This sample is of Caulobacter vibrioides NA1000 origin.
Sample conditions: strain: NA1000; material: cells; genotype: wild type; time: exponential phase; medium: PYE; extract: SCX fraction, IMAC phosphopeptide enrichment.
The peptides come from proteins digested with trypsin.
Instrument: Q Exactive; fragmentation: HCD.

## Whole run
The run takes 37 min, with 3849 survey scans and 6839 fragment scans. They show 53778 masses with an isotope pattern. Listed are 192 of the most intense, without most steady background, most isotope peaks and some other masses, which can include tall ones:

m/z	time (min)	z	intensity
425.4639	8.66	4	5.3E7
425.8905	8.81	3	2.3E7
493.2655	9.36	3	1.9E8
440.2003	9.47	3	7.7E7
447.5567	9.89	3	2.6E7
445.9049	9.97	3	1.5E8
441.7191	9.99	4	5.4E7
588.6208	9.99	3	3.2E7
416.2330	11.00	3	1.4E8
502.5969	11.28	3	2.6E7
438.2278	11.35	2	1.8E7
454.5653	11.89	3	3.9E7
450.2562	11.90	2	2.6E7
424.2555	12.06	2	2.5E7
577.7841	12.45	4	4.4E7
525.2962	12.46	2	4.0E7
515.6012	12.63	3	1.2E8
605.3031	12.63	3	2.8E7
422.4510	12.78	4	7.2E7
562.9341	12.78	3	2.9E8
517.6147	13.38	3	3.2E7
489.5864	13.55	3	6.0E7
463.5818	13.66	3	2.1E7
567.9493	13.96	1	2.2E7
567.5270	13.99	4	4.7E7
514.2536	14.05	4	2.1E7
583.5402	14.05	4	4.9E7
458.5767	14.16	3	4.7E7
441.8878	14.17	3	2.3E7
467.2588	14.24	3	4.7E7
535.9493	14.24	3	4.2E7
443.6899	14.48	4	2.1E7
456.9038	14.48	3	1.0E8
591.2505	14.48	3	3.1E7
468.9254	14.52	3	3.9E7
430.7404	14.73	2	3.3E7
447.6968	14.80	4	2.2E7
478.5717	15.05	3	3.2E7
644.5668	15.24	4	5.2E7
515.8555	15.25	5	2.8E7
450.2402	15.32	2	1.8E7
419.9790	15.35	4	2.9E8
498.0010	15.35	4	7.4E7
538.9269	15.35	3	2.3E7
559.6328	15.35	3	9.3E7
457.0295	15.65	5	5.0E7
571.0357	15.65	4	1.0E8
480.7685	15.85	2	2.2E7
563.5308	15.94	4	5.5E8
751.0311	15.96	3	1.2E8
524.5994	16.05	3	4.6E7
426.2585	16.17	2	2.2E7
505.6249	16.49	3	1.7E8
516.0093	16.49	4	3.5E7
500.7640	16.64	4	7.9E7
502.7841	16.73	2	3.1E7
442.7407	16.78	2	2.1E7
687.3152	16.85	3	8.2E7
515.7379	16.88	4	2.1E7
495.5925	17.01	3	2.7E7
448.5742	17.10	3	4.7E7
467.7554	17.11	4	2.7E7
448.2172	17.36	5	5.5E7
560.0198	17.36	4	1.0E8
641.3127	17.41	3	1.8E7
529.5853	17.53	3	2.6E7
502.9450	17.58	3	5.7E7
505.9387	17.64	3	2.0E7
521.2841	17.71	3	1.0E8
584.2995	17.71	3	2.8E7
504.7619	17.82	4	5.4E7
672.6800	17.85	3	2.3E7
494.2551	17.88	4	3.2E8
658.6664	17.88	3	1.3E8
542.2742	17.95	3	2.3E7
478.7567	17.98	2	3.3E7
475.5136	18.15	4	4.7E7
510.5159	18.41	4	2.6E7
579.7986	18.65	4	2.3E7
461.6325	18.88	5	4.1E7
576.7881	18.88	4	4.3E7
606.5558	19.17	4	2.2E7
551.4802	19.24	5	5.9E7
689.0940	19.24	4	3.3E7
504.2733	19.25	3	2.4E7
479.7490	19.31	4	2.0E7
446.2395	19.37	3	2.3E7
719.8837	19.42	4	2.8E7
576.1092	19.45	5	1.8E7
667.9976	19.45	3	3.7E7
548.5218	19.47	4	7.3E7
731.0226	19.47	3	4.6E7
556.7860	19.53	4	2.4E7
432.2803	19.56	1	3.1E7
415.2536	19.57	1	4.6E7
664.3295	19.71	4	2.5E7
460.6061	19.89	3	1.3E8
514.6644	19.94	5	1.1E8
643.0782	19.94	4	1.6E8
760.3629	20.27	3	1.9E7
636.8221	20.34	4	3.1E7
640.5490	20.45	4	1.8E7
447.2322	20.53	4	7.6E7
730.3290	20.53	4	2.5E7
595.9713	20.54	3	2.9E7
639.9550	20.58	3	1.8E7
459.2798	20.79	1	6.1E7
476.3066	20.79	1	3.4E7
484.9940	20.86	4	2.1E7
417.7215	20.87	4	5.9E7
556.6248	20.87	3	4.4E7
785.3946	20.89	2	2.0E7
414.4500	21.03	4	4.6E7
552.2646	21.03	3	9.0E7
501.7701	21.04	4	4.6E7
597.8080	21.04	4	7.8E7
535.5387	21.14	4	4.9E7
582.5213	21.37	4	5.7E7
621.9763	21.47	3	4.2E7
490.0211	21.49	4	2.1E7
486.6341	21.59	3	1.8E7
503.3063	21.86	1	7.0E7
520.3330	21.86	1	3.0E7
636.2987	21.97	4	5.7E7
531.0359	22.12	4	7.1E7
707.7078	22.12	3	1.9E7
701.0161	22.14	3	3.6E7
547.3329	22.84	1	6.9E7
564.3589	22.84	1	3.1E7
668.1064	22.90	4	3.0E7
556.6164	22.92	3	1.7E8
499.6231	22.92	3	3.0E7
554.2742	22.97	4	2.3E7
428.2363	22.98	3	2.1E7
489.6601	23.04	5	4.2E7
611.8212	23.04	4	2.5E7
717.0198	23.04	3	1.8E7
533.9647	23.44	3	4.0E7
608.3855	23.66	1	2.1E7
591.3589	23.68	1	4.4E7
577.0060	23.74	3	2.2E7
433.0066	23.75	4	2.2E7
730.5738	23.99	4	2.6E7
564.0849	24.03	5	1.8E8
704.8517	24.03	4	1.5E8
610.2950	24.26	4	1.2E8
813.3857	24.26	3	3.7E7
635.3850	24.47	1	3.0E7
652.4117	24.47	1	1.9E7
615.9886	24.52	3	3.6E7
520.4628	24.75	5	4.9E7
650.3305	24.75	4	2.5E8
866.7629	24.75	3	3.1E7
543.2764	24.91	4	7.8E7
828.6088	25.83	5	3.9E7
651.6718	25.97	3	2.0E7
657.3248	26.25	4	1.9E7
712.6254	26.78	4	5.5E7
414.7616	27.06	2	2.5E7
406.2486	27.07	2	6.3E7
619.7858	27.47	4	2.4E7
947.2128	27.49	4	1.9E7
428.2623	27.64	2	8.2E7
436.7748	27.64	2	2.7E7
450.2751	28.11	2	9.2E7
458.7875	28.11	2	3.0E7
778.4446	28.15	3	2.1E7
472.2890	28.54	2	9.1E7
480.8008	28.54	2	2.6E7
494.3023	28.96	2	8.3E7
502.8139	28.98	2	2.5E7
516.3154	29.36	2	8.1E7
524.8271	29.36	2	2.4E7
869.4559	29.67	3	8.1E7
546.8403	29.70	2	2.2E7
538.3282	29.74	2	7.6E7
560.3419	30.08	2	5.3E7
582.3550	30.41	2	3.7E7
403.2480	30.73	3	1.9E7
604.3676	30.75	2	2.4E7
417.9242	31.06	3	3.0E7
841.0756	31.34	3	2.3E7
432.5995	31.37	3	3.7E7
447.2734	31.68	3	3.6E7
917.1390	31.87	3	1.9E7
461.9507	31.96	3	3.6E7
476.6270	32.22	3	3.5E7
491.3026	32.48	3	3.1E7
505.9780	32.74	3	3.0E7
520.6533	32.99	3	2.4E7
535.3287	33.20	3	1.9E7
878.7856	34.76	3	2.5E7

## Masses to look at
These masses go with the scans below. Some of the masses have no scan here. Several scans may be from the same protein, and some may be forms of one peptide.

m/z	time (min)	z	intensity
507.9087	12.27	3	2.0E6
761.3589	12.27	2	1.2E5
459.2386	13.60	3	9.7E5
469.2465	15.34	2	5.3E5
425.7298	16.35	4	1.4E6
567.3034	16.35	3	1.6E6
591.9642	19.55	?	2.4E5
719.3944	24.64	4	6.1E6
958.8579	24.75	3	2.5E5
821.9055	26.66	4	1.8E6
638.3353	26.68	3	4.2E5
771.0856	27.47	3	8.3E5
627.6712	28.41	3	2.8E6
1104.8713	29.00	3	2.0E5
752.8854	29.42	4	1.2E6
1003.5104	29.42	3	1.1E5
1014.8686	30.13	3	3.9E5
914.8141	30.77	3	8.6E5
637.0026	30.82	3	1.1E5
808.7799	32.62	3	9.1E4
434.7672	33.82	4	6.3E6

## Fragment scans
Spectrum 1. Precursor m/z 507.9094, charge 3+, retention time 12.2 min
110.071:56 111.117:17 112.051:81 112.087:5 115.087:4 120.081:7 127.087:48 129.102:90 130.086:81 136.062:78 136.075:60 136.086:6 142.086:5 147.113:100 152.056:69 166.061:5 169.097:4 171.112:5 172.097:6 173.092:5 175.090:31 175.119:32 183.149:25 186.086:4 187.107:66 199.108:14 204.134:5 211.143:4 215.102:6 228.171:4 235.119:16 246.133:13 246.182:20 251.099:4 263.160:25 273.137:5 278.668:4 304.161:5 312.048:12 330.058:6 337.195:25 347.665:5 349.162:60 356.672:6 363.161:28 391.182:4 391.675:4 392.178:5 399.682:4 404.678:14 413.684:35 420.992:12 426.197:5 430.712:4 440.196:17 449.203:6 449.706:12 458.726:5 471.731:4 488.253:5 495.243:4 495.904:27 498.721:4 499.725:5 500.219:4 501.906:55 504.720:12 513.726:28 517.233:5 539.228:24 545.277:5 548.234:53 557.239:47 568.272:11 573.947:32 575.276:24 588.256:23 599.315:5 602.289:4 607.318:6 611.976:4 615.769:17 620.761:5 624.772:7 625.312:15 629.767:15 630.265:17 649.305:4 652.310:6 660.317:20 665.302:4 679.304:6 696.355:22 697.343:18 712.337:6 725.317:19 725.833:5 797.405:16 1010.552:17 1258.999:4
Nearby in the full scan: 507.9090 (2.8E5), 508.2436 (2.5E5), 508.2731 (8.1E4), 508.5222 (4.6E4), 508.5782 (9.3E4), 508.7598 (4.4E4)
Top hit: AMNRDHTAESYVK (99%)
Source protein: tRNA-2-methylthio-N(6)-dimethylallyladenosine synthase (miaB, A0A0H3C5U7)
Fragment matches: y1 = 147.113, y2 = 246.182, y5 = 625.312, y6 = 696.355, y7 = 797.405, y11(2+) = 660.317, y12(2+) = 725.833, b5 = 588.256, b6 = 725.317, b6(2+) = 363.161, b7(2+) = 413.684, b8(2+) = 449.203, b9(2+) = 513.726, b10(2+) = 557.239, y1-H2O = 129.102, y1-NH3 = 130.086, y2-H2O = 228.171, y5-H2O(2+) = 304.161, y8-H2O(2+) = 458.726, b7-H2O(2+) = 404.678, b8-H2O(2+) = 440.196, b9-H2O(2+) = 504.720, b10-H2O(2+) = 548.234, b11-H2O(2+) = 629.767, b11-NH3(2+) = 630.265, b12-H2O(2+) = 679.304, a2 = 175.090, precursor-H2O(3+) = 501.906, int TA = 173.092, immonium H = 110.071, immonium R-NH3 = 112.087, immonium Y = 136.075

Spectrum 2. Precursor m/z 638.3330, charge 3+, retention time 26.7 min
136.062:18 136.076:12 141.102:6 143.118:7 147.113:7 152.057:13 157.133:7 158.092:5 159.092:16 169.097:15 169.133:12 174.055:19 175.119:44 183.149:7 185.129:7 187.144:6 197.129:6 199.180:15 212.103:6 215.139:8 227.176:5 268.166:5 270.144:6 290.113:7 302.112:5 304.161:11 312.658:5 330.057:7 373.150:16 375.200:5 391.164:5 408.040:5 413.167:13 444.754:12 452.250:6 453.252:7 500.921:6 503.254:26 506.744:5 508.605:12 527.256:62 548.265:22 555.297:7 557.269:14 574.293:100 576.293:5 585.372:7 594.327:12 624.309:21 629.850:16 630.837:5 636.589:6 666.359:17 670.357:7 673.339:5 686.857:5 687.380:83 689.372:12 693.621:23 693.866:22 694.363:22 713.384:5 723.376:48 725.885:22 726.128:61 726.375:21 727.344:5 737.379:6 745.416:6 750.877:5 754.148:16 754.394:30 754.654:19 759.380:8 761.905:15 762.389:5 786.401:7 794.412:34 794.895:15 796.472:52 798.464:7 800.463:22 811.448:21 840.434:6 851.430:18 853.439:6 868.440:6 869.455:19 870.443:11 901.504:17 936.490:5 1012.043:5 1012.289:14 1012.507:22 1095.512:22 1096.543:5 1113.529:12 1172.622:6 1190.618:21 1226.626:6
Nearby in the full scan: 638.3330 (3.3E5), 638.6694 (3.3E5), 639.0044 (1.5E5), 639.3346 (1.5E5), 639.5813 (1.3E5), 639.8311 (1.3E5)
Top hit: RGPTDPVAW(diox)TLLAQAER (90%)
Source protein: Glutathione hydrolase proenzyme (CCNA_00565, A0A0H3C5S0)
Fragment matches: y1 = 175.119, y2 = 304.161, y3 = 375.200, y4 = 503.254, y5 = 574.293, y6 = 687.380, y7 = 800.463, y8 = 901.504, y10 = 1190.618, y12(2+) = 693.866, b5 = 527.256, b6 = 624.309, b6(2+) = 312.658, b7 = 723.376, b8 = 794.412, b9(2+) = 506.744, b10 = 1113.529, b10(2+) = 557.269, b11 = 1226.626, b12(2+) = 670.357, y1-NH3 = 158.092, y16-NH3(2+) = 870.443, b10-H2O = 1095.512, b10-H2O(2+) = 548.265, int LA-CO = 157.133, int PV-CO = 169.133, int LA = 185.129, int TL-CO = 187.144, int PV = 197.129, int LL-CO = 199.180, int TL = 215.139, int LL = 227.176, int PVA = 268.166, int AW(diox) = 290.113, immonium W = 159.092, y12(2+) isotope = 694.363

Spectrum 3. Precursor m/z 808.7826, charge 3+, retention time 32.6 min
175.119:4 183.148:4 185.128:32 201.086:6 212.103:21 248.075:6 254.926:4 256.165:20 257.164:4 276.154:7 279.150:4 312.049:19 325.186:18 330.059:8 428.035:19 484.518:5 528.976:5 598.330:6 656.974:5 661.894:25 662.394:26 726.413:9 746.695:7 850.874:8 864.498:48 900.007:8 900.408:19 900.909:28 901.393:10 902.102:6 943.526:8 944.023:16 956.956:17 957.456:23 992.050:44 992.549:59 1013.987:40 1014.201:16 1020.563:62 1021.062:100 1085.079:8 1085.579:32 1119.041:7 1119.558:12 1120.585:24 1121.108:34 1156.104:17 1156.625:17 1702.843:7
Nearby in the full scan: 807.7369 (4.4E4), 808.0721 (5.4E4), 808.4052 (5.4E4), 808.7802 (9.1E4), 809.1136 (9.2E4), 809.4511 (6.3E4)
Top hit: IAAEGPSALYEGPIAQAIVERLR (99%)
Source protein: Glutathione hydrolase proenzyme (CCNA_00565, A0A0H3C5S0)
Fragment matches: y1 = 175.119, y12(2+) = 661.894, y13(2+) = 726.413, y15(2+) = 864.498, y16(2+) = 900.007, y17(2+) = 943.526, y18(2+) = 992.050, y19(2+) = 1020.563, y20(2+) = 1085.079, y21(2+) = 1120.585, y22(2+) = 1156.104, b2 = 185.128, b3 = 256.165, y12(2+) isotope = 662.394, y17(2+) isotope = 944.023, y18(2+) isotope = 992.549, y19(2+) isotope = 1021.062

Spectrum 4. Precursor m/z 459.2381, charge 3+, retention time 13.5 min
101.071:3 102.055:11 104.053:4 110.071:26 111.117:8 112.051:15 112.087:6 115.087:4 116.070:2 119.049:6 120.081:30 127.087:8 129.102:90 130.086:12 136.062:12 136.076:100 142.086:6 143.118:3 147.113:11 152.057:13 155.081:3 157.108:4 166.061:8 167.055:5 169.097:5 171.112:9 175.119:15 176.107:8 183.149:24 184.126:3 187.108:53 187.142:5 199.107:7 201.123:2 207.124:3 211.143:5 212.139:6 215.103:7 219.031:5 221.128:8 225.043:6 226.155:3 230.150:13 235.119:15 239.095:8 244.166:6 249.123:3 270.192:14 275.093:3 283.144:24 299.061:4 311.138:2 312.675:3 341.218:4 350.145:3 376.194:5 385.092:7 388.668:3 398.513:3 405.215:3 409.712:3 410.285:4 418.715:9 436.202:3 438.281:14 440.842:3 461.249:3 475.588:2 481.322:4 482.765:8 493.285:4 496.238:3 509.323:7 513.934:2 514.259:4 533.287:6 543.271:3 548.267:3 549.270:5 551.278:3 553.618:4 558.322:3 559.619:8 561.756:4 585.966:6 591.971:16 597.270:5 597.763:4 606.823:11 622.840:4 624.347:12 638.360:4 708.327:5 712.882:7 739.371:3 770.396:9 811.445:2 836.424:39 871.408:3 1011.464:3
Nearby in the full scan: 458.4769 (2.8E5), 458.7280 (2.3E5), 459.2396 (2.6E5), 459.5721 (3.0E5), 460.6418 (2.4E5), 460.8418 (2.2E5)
Top hit: YFTKPDGTRYK (99%)
Source protein: Glutathione hydrolase proenzyme (CCNA_00565, A0A0H3C5S0)
Fragment matches: y1 = 147.113, y5 = 624.347, y5(2+) = 312.675, y6 = 739.371, y7 = 836.424, y7(2+) = 418.715, y8(2+) = 482.765, y9(2+) = 533.287, y10(2+) = 606.823, b2 = 311.138, y1-H2O = 129.102, y1-NH3 = 130.086, y7-H2O(2+) = 409.712, a2 = 283.144, immonium R-NH3 = 112.087, immonium F = 120.081, immonium Y = 136.076

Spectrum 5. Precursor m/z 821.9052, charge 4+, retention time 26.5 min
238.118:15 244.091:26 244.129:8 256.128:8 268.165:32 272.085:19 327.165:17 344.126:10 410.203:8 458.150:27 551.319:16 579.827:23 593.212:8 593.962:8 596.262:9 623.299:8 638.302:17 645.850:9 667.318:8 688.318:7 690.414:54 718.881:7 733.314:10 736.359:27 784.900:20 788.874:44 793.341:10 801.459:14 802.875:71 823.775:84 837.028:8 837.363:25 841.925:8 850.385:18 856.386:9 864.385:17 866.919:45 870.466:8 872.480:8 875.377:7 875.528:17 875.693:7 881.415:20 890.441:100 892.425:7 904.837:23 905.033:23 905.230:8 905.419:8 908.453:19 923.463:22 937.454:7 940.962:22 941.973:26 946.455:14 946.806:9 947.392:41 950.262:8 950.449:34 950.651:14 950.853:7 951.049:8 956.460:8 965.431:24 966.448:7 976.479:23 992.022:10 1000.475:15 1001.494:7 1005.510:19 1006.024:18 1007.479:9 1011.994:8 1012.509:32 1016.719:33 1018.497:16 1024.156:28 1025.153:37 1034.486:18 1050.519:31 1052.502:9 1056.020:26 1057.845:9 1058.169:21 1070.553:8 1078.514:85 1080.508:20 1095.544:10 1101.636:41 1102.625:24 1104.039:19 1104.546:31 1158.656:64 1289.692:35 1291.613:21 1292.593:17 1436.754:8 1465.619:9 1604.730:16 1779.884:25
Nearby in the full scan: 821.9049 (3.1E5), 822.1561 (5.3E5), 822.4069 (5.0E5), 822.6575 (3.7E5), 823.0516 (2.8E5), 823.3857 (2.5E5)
Top hit: ITAYDGRETAPSAATPDMFMGPEGKPLSFVK (99%)
Source protein: Glutathione hydrolase proenzyme (CCNA_00565, A0A0H3C5S0)
Fragment matches: y6 = 690.414, y8 = 875.528, y10 = 1101.636, y10(2+) = 551.319, y11 = 1158.656, y11(2+) = 579.827, y12 = 1289.692, y13 = 1436.754, y13(2+) = 718.881, y15(2+) = 841.925, y16 = 1779.884, y16(2+) = 890.441, y16(3+) = 593.962, y17(2+) = 940.962, y18(2+) = 976.479, y19(2+) = 1011.994, y21(2+) = 1104.039, y21(3+) = 736.359, y28(3+) = 1000.475, y29(3+) = 1024.156, y30(3+) = 1057.845, b9 = 1007.479, b10 = 1078.514, b13(2+) = 667.318, y21-NH3(2+) = 1095.544, b3-H2O = 268.165, b12-NH3(2+) = 623.299, b17-H2O(2+) = 850.385, a10 = 1050.519, int APS-H2O = 238.118, int AAT = 244.129, int APS = 256.128, int APSA = 327.165, int PDM = 344.126, y21(2+) isotope = 1104.546

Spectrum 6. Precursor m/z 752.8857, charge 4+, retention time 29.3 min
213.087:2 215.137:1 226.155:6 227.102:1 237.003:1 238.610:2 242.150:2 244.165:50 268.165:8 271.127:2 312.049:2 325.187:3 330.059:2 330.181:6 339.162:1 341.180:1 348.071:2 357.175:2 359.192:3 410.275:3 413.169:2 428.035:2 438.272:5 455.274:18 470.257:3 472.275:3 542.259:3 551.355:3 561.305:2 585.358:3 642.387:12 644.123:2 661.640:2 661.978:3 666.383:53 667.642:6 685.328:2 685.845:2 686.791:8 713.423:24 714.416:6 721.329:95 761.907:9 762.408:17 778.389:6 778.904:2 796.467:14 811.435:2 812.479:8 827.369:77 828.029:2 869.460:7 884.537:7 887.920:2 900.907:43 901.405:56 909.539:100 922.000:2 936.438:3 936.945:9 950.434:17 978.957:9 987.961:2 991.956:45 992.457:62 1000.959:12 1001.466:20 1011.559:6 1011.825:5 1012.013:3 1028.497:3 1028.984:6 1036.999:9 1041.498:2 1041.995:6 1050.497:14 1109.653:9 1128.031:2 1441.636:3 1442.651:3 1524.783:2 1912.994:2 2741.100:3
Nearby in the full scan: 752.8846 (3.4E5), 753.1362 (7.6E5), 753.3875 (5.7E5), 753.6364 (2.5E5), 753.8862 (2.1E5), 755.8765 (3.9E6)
Top hit: VMYADRDRYVGDPDFVTVPVAGLLDPK (99%)
Source protein: Glutathione hydrolase proenzyme (CCNA_00565, A0A0H3C5S0)
Fragment matches: y2 = 244.165, y3 = 359.192, y4 = 472.275, y5 = 585.358, y6 = 642.387, y7 = 713.423, y8 = 812.479, y9 = 909.539, y9(2+) = 455.274, y11 = 1109.653, b12 = 1441.636, b12(2+) = 721.329, b14(2+) = 827.369, b15(2+) = 900.907, b16(2+) = 950.434, b17(2+) = 1000.959, b17(3+) = 667.642, b18(2+) = 1050.497, y2-H2O = 226.155, y3-H2O = 341.180, b17-H2O(2+) = 991.956, b17-NH3(2+) = 992.457, b18-H2O(2+) = 1041.498, int DP = 213.087, int AGL = 242.150, int PVA = 268.165, int PVAG = 325.187, int PVAGL = 438.272, int PVAGLL = 551.355, b15(2+) isotope = 901.405, b17(2+) isotope = 1001.466, b12 isotope = 1442.651

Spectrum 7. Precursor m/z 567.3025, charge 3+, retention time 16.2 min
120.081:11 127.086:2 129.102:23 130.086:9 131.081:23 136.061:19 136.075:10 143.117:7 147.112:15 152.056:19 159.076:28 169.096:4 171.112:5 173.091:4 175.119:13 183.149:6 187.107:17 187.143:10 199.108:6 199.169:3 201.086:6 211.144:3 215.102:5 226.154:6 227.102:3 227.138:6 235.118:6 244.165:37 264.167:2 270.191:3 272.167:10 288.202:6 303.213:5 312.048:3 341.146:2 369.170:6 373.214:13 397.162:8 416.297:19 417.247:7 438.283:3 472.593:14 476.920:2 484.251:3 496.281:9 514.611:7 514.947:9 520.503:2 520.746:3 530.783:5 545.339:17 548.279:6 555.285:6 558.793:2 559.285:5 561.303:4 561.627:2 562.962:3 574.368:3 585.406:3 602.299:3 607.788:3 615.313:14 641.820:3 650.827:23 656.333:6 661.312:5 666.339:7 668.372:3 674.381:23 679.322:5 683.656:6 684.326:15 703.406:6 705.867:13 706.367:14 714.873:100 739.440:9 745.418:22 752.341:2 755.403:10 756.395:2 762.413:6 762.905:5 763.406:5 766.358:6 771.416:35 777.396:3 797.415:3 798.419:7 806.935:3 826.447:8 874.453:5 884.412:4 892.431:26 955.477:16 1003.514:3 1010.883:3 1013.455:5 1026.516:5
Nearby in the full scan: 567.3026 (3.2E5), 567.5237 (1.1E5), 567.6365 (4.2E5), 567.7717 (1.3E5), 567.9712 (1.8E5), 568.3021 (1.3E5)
Top hit: SALPRTEAEAEELRK (99%)
Source protein: Sec-independent protein translocase protein TatA (tatA, B8GX57)
Fragment matches: y1 = 147.112, y2 = 303.213, y3 = 416.297, y4 = 545.339, y5 = 674.381, y6 = 745.418, y6(2+) = 373.214, y7 = 874.453, y12(2+) = 714.873, y12(3+) = 476.920, y13(2+) = 771.416, y13(3+) = 514.611, y14(2+) = 806.935, b2 = 159.076, b7 = 755.403, b8 = 826.447, b9 = 955.477, b10 = 1026.516, b14(2+) = 777.396, y1-H2O = 129.102, y1-NH3 = 130.086, y4-H2O(2+) = 264.167, y12-H2O(2+) = 705.867, y12-NH3(2+) = 706.367, y13-H2O(2+) = 762.413, y13-NH3(2+) = 762.905, y14-NH3(2+) = 798.419, a2 = 131.081, a3 = 244.165, precursor-H2O(3+) = 561.303, precursor-NH3(3+) = 561.627, int EA-CO = 173.091, int LP-CO = 183.149, int EA = 201.086, int LP = 211.144, int LR = 270.191, int ALPR = 438.283, int PRTE = 484.251, int PRTEA = 555.285, int PRTEAE = 684.326, y13(3+) isotope = 514.947, y13-NH3(2+) isotope = 763.406

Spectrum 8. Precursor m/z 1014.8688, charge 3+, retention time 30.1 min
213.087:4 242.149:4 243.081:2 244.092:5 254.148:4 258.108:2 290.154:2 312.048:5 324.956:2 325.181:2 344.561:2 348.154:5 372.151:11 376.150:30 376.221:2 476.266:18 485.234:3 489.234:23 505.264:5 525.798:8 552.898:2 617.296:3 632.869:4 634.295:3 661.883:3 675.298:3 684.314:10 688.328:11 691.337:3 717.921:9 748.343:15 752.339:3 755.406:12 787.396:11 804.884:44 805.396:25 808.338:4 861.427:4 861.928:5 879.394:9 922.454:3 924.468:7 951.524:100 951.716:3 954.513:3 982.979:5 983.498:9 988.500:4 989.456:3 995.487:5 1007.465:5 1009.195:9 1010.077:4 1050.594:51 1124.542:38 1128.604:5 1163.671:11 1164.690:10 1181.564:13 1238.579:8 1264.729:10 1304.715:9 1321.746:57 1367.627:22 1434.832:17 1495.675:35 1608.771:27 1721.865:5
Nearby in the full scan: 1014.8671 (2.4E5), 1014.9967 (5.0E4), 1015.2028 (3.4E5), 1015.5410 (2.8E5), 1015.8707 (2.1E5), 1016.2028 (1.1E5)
Top hit: (fo)-SPYLQAVHAEGGEQLIGTIVPVHIESAAK (80%); alternatively S(fo)PYLQAVHAEGGEQLIGTIVPVHIESAAK (5%); alternatively anything else (15%)
Source protein: tRNA-2-methylthio-N(6)-dimethylallyladenosine synthase (miaB, A0A0H3C5U7)
Fragment matches, assuming the first: y4 = 376.221, y5 = 505.264, y7 = 755.406, y9 = 951.524, y9(2+) = 476.266, y10 = 1050.594, y10(2+) = 525.798, y11 = 1163.671, y12 = 1264.729, y12(2+) = 632.869, y13 = 1321.746, y14 = 1434.832, y14(2+) = 717.921, y22(2+) = 1128.604, b2 = 213.087, b3 = 376.150, b4 = 489.234, b5 = 617.296, b6 = 688.328, b7 = 787.396, b8 = 924.468, b9 = 995.487, b10 = 1124.542, b11 = 1181.564, b12 = 1238.579, b13 = 1367.627, b13(2+) = 684.314, b14 = 1495.675, b14(2+) = 748.343, b15 = 1608.771, b15(2+) = 804.884, b16 = 1721.865, b16(2+) = 861.427, y13-NH3 = 1304.715, b13-H2O(2+) = 675.298, b19-NH3(2+) = 988.500, a3 = 348.154, precursor-NH3(3+) = 1009.195, int LQ = 242.149, int EGG = 244.092, int EQ = 258.108, int GGEQ = 372.151, b16(2+) isotope = 861.928

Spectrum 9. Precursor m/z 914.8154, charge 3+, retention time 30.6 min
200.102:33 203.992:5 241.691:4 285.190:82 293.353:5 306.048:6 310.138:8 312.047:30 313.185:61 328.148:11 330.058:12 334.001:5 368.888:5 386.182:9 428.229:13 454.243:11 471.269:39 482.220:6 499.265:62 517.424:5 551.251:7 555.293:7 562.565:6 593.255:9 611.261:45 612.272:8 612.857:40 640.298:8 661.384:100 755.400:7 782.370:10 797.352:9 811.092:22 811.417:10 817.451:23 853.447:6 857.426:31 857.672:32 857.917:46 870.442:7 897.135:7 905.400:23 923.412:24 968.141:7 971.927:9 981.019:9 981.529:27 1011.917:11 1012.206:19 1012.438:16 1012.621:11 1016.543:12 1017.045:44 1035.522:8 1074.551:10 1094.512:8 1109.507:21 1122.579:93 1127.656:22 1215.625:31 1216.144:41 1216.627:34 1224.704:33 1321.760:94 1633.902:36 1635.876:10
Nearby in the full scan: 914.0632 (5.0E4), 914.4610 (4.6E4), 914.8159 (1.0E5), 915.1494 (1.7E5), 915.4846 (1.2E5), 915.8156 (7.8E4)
Top hit: AAGIWPDAPTEPGSAPPPDLSWILRK (90%)
Source protein: ADP-heptose--LPS heptosyltransferase (CCNA_01103, A0A0H3C7B3)
Fragment matches: y9 = 1127.656, y10 = 1224.704, y10(2+) = 612.857, y11 = 1321.760, y11(2+) = 661.384, y15 = 1633.902, y15(2+) = 817.451, y18(2+) = 981.019, y19(2+) = 1016.543, y21(2+) = 1122.579, y22(2+) = 1215.625, b3 = 200.102, b4 = 313.185, b5 = 499.265, b8 = 782.370, b11 = 1109.507, a4 = 285.190, a5 = 471.269, int PPD = 310.138, int PTE = 328.148, int AGIW = 428.229, int GIWP = 454.243, int PDAPT = 482.220, int PDAPTE = 611.261

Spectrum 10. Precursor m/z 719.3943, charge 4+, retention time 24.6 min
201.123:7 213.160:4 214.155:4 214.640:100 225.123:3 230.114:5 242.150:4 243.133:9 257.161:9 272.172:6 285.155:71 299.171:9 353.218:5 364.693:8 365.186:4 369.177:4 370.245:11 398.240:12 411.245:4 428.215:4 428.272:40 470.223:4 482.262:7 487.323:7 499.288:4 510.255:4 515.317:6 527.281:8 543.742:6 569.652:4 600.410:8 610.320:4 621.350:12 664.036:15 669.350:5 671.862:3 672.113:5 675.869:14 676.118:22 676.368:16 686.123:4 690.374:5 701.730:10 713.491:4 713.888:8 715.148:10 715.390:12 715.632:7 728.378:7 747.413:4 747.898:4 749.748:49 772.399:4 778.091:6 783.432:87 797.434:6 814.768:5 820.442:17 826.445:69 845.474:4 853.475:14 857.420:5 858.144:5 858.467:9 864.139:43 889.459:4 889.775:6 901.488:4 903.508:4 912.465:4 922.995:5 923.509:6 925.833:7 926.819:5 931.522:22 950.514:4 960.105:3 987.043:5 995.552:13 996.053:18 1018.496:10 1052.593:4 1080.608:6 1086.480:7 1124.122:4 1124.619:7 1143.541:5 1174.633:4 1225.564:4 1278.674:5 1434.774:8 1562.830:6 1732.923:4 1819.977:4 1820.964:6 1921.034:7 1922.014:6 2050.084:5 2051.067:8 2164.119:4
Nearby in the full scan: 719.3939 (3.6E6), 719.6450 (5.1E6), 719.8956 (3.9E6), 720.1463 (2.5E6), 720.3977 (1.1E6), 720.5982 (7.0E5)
Top hit: VGQLETSGLQGVIVRPGNVLEGGADPRR (99%)
Source protein: Glutathione hydrolase proenzyme (CCNA_00565, A0A0H3C5S0)
Fragment matches: y3 = 428.272, y3(2+) = 214.640, y7 = 728.378, y7(2+) = 364.693, y8 = 857.420, y13(2+) = 669.350, y16(2+) = 853.475, y18(2+) = 931.522, y18(3+) = 621.350, y19(2+) = 995.552, y19(3+) = 664.036, y20(3+) = 701.730, y21(2+) = 1080.608, y22(2+) = 1124.122, y22(3+) = 749.748, y23(2+) = 1174.633, y23(3+) = 783.432, y24(3+) = 826.445, y25(3+) = 864.139, y27(3+) = 925.833, b3 = 285.155, b4 = 398.240, b5 = 527.281, y3-NH3 = 411.245, y19-NH3(2+) = 987.043, b5-NH3 = 510.255, b6-H2O = 610.320, a3 = 257.161, a4 = 370.245, a5 = 499.288, int VI = 213.160, int QL-CO = 214.155, int LE-H2O = 225.123, int QL = 242.150, int LE = 243.133, int GQL = 299.171, int GQLE = 428.215, y19(2+) isotope = 996.053, y22(2+) isotope = 1124.619

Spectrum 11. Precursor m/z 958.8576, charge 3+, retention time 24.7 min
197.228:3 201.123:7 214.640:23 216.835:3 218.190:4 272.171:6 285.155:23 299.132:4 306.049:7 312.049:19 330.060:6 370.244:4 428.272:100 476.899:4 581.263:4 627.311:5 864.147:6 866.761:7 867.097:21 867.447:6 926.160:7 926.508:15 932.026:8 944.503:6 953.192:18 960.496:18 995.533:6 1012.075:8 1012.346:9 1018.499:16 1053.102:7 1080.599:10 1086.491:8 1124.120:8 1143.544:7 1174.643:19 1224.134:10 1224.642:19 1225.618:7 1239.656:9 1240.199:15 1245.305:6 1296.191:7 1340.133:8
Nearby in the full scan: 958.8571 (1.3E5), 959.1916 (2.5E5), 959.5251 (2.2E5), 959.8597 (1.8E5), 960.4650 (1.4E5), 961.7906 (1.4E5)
Same neutral mass as scan 10, at another charge and at about the same time. Shared peaks include that scan's b3, y3, y3(2+), y19(2+), y21(2+), y22(2+) and y23(2+).
Top hit: VGQLETSGLQGVIVRPGNVLEGGADPRR (60%); alternatively anything else (40%)
Source protein: Glutathione hydrolase proenzyme (CCNA_00565, A0A0H3C5S0), if the peptide is right
Fragment matches: y3 = 428.272, y3(2+) = 214.640, y19(2+) = 995.533, y21(2+) = 1080.599, y22(2+) = 1124.120, y23(2+) = 1174.643, b3 = 285.155, b25(2+) = 1224.134, b9-H2O = 867.447, b19-NH3(2+) = 944.503, precursor-NH3(3+) = 953.192, b25(2+) isotope = 1224.642

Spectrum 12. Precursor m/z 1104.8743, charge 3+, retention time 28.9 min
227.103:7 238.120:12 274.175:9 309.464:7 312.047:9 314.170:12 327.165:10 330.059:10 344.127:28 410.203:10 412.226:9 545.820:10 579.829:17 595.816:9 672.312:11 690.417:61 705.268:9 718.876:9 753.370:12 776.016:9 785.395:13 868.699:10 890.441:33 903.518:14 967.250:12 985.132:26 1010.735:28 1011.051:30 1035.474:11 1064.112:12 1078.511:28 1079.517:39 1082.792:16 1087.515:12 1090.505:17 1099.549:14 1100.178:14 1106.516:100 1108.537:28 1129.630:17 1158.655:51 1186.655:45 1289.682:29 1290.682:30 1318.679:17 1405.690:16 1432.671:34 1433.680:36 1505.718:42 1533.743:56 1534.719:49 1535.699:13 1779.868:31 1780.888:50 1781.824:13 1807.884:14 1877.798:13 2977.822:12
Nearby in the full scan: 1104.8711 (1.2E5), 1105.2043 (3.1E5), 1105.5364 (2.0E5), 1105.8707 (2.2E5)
Top hit: (fo)-ITAYDGRETAPSAATPDMFMGPEGKPLSFVK (30%); alternatively IT(fo)AYDGRETAPSAATPDMFMGPEGKPLSFVK (10%); alternatively anything else (60%)
Source protein: Glutathione hydrolase proenzyme (CCNA_00565, A0A0H3C5S0), if the peptide is right
Fragment matches, assuming the first: y6 = 690.417, y11 = 1158.655, y11(2+) = 579.829, y12 = 1289.682, y13(2+) = 718.876, y16 = 1779.868, y16(2+) = 890.441, b3 = 314.170, b9 = 1035.474, b10 = 1106.516, b14 = 1432.671, b15 = 1533.743, b13-H2O(2+) = 672.312, a10 = 1078.511, a15 = 1505.718, int APSA = 327.165, int PDM = 344.127, y12 isotope = 1290.682, b14 isotope = 1433.680

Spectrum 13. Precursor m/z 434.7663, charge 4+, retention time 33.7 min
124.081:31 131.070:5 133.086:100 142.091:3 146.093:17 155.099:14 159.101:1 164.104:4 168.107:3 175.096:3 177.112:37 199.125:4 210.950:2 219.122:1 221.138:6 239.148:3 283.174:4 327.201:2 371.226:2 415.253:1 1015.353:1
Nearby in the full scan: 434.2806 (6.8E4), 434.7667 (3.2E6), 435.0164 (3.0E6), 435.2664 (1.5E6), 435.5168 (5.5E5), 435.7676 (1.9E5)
Top hit: not identified

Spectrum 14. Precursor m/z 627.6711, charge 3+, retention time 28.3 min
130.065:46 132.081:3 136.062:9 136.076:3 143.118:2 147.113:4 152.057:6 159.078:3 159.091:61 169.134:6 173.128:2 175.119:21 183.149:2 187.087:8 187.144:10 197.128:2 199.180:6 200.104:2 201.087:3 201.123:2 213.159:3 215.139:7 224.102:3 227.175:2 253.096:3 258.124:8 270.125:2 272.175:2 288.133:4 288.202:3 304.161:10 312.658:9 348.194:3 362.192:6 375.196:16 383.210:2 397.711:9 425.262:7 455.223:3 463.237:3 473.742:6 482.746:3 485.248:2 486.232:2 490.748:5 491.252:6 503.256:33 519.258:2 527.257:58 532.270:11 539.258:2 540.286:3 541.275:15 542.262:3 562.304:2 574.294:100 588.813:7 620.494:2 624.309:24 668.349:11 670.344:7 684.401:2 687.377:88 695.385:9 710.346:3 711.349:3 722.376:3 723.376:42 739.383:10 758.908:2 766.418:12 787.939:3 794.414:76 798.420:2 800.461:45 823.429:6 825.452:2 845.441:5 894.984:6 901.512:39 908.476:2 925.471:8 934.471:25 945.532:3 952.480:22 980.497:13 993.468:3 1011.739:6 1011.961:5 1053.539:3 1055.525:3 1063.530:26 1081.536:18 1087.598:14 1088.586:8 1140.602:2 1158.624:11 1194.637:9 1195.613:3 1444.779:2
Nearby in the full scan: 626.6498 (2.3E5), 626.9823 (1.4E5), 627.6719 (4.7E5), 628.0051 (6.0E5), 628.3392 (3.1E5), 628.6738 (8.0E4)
Compared with scan 2, this peptide measures about 31.99 Da lighter. Recurring here: scan 2's y1, y2, y3, y4, y5, y6, y7 and y8. Moved by the same mass, divided by the ion's charge: that scan's b9(2+) to 490.748, b10 to 1081.536, b10(2+) to 541.275, y10 to 1158.624.
Top hit: RGPTDPVAWTLLAQAER (99%)
Source protein: Glutathione hydrolase proenzyme (CCNA_00565, A0A0H3C5S0)
Fragment matches: y1 = 175.119, y2 = 304.161, y3 = 375.196, y4 = 503.256, y5 = 574.294, y6 = 687.377, y7 = 800.461, y8 = 901.512, y9 = 1087.598, y10 = 1158.624, b5 = 527.257, b6 = 624.309, b6(2+) = 312.658, b7 = 723.376, b7(2+) = 362.192, b8 = 794.414, b8(2+) = 397.711, b9 = 980.497, b9(2+) = 490.748, b10 = 1081.536, b10(2+) = 541.275, y4-H2O = 485.248, y4-NH3 = 486.232, y6-NH3 = 670.344, b10-H2O = 1063.530, b10-H2O(2+) = 532.270, b11-H2O(2+) = 588.813, a7 = 695.385, a8 = 766.418, a10 = 1053.539, int PV-CO = 169.134, int TL-CO = 187.144, int PV = 197.128, int LL-CO = 199.180, int AQ = 200.104, int AE = 201.087, int TL = 215.139, int LL = 227.175, int AW = 258.124, int WT-H2O = 270.125, int WT = 288.133, immonium W = 159.091, b9(2+) isotope = 491.252

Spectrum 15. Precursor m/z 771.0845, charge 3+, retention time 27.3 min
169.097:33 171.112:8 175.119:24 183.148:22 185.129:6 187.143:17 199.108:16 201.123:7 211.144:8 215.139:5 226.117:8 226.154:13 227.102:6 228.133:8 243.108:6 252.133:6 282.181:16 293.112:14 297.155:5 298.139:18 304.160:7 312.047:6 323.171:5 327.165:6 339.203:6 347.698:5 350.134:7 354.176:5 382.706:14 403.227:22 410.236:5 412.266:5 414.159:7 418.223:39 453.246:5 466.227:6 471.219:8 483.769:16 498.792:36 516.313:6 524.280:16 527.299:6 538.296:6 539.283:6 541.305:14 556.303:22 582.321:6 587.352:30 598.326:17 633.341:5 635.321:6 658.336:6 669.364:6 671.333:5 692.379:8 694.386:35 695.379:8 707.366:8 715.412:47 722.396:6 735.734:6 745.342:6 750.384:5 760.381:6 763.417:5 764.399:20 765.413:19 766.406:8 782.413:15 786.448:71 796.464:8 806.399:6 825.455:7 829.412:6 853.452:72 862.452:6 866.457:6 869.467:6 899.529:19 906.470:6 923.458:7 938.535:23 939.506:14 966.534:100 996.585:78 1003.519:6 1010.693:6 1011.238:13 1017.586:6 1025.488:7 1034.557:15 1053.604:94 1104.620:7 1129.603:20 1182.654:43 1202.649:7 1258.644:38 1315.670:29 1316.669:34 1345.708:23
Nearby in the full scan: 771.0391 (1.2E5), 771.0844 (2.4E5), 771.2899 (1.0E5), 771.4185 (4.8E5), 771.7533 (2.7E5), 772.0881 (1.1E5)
Top hit: RIAAEGPSALYEGPIAQAIVER (99%)
Source protein: Glutathione hydrolase proenzyme (CCNA_00565, A0A0H3C5S0)
Fragment matches: y1 = 175.119, y2 = 304.160, y3 = 403.227, y4 = 516.313, y5 = 587.352, y6 = 715.412, y7 = 786.448, y8 = 899.529, y9 = 996.585, y9(2+) = 498.792, y10 = 1053.604, y10(2+) = 527.299, y11 = 1182.654, y12 = 1345.708, y14(2+) = 765.413, b4 = 412.266, b5 = 541.305, b6 = 598.326, b7 = 695.379, b8 = 782.413, b9 = 853.452, b10 = 966.534, b10(2+) = 483.769, b11 = 1129.603, b12 = 1258.644, b13 = 1315.670, b13(2+) = 658.336, b15(2+) = 763.417, b5-NH3 = 524.280, b8-H2O = 764.399, b8-H2O(2+) = 382.706, b9-H2O(2+) = 418.223, b11-H2O(2+) = 556.303, a9 = 825.455, a10 = 938.535, int PI-CO = 183.148, int IA = 185.129, int PI = 211.144, int PIA = 282.181, int YE = 293.112, int GPIA = 339.203, int YEG = 350.134, int PIAQ = 410.236, b13 isotope = 1316.669

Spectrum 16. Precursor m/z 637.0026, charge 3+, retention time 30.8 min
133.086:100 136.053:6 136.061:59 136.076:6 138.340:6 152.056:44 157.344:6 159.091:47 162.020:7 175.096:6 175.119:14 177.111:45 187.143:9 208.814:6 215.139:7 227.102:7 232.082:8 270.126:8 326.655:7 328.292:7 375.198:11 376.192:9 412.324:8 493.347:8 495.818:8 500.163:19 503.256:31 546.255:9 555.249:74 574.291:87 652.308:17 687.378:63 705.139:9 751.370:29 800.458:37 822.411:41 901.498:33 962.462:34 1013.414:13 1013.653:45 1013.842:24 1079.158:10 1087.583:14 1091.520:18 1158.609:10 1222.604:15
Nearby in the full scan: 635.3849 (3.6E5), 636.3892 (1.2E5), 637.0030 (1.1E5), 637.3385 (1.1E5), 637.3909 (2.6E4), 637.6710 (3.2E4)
Against scan 14, the neutral mass is about 27.99 Da heavier. Recurring here: scan 14's y3, y4, y5, y6, y7, y8, y9 and y10. Shifted by that mass, divided by the ion's charge: that scan's b5 to 555.249, b6 to 652.308, b6(2+) to 326.655, b7 to 751.370, b7(2+) to 376.192.
Top hit: (fo)-RGPTDPVAWTLLAQAER (70%); alternatively anything else (30%)
Source protein: Glutathione hydrolase proenzyme (CCNA_00565, A0A0H3C5S0), if the peptide is right
Fragment matches: y1 = 175.119, y3 = 375.198, y4 = 503.256, y5 = 574.291, y6 = 687.378, y7 = 800.458, y8 = 901.498, y9 = 1087.583, y10 = 1158.609, b5 = 555.249, b6 = 652.308, b6(2+) = 326.655, b7 = 751.370, b7(2+) = 376.192, b8 = 822.411, b11 = 1222.604, b10-H2O = 1091.520, int TL-CO = 187.143, int TL = 215.139, immonium W = 159.091

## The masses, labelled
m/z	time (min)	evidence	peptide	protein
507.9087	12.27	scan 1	AMNRDHTAESYVK	miaB
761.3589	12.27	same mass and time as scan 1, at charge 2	AMNRDHTAESYVK	miaB
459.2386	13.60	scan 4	YFTKPDGTRYK	Glutathione hydrolase proenzyme (A0A0H3C5S0)
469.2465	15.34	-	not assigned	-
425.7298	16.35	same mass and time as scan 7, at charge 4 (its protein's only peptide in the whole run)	SALPRTEAEAEELRK	tatA (rests on one peptide)
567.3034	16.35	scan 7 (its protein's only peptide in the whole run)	SALPRTEAEAEELRK	tatA (rests on one peptide)
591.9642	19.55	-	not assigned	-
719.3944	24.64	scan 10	VGQLETSGLQGVIVRPGNVLEGGADPRR	Glutathione hydrolase proenzyme (A0A0H3C5S0)
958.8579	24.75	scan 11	VGQLETSGLQGVIVRPGNVLEGGADPRR (uncertain)	Glutathione hydrolase proenzyme (A0A0H3C5S0), if the peptide is right
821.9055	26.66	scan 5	ITAYDGRETAPSAATPDMFMGPEGKPLSFVK	Glutathione hydrolase proenzyme (A0A0H3C5S0)
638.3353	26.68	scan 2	RGPTDPVAW(diox)TLLAQAER	Glutathione hydrolase proenzyme (A0A0H3C5S0)
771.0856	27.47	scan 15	RIAAEGPSALYEGPIAQAIVER	Glutathione hydrolase proenzyme (A0A0H3C5S0)
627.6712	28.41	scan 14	RGPTDPVAWTLLAQAER	Glutathione hydrolase proenzyme (A0A0H3C5S0)
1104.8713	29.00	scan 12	(fo)-ITAYDGRETAPSAATPDMFMGPEGKPLSFVK (only a guess)	Glutathione hydrolase proenzyme (A0A0H3C5S0), if the peptide is right
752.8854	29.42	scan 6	VMYADRDRYVGDPDFVTVPVAGLLDPK	Glutathione hydrolase proenzyme (A0A0H3C5S0)
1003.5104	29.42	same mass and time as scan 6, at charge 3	VMYADRDRYVGDPDFVTVPVAGLLDPK	Glutathione hydrolase proenzyme (A0A0H3C5S0)
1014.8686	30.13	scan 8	(fo)-SPYLQAVHAEGGEQLIGTIVPVHIESAAK (site uncertain)	miaB
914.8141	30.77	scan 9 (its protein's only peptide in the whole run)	AAGIWPDAPTEPGSAPPPDLSWILRK	ADP-heptose--LPS heptosyltransferase (A0A0H3C7B3) (rests on one peptide)
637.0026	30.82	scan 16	(fo)-RGPTDPVAWTLLAQAER (uncertain)	Glutathione hydrolase proenzyme (A0A0H3C5S0), if the peptide is right
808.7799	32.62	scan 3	IAAEGPSALYEGPIAQAIVERLR	Glutathione hydrolase proenzyme (A0A0H3C5S0)
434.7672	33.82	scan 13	probably an ethoxylated polymer, one of a series with steps of C2H4O	-

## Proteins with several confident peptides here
- Scans 1 and 8: 2 peptides of tRNA-2-methylthio-N(6)-dimethylallyladenosine synthase (miaB, A0A0H3C5U7). These scans cover residues 279-291 and 406-434 of its 448 residues.
- Scans 2, 3, 4, 5, 6, 10, 14 and 15: 7 peptides of Glutathione hydrolase proenzyme (CCNA_00565, A0A0H3C5S0). These scans cover residues 106-136, 206-216, 232-255, 315-358 and 546-573 of its 580 residues. Scans 11, 12 and 16 may belong here too.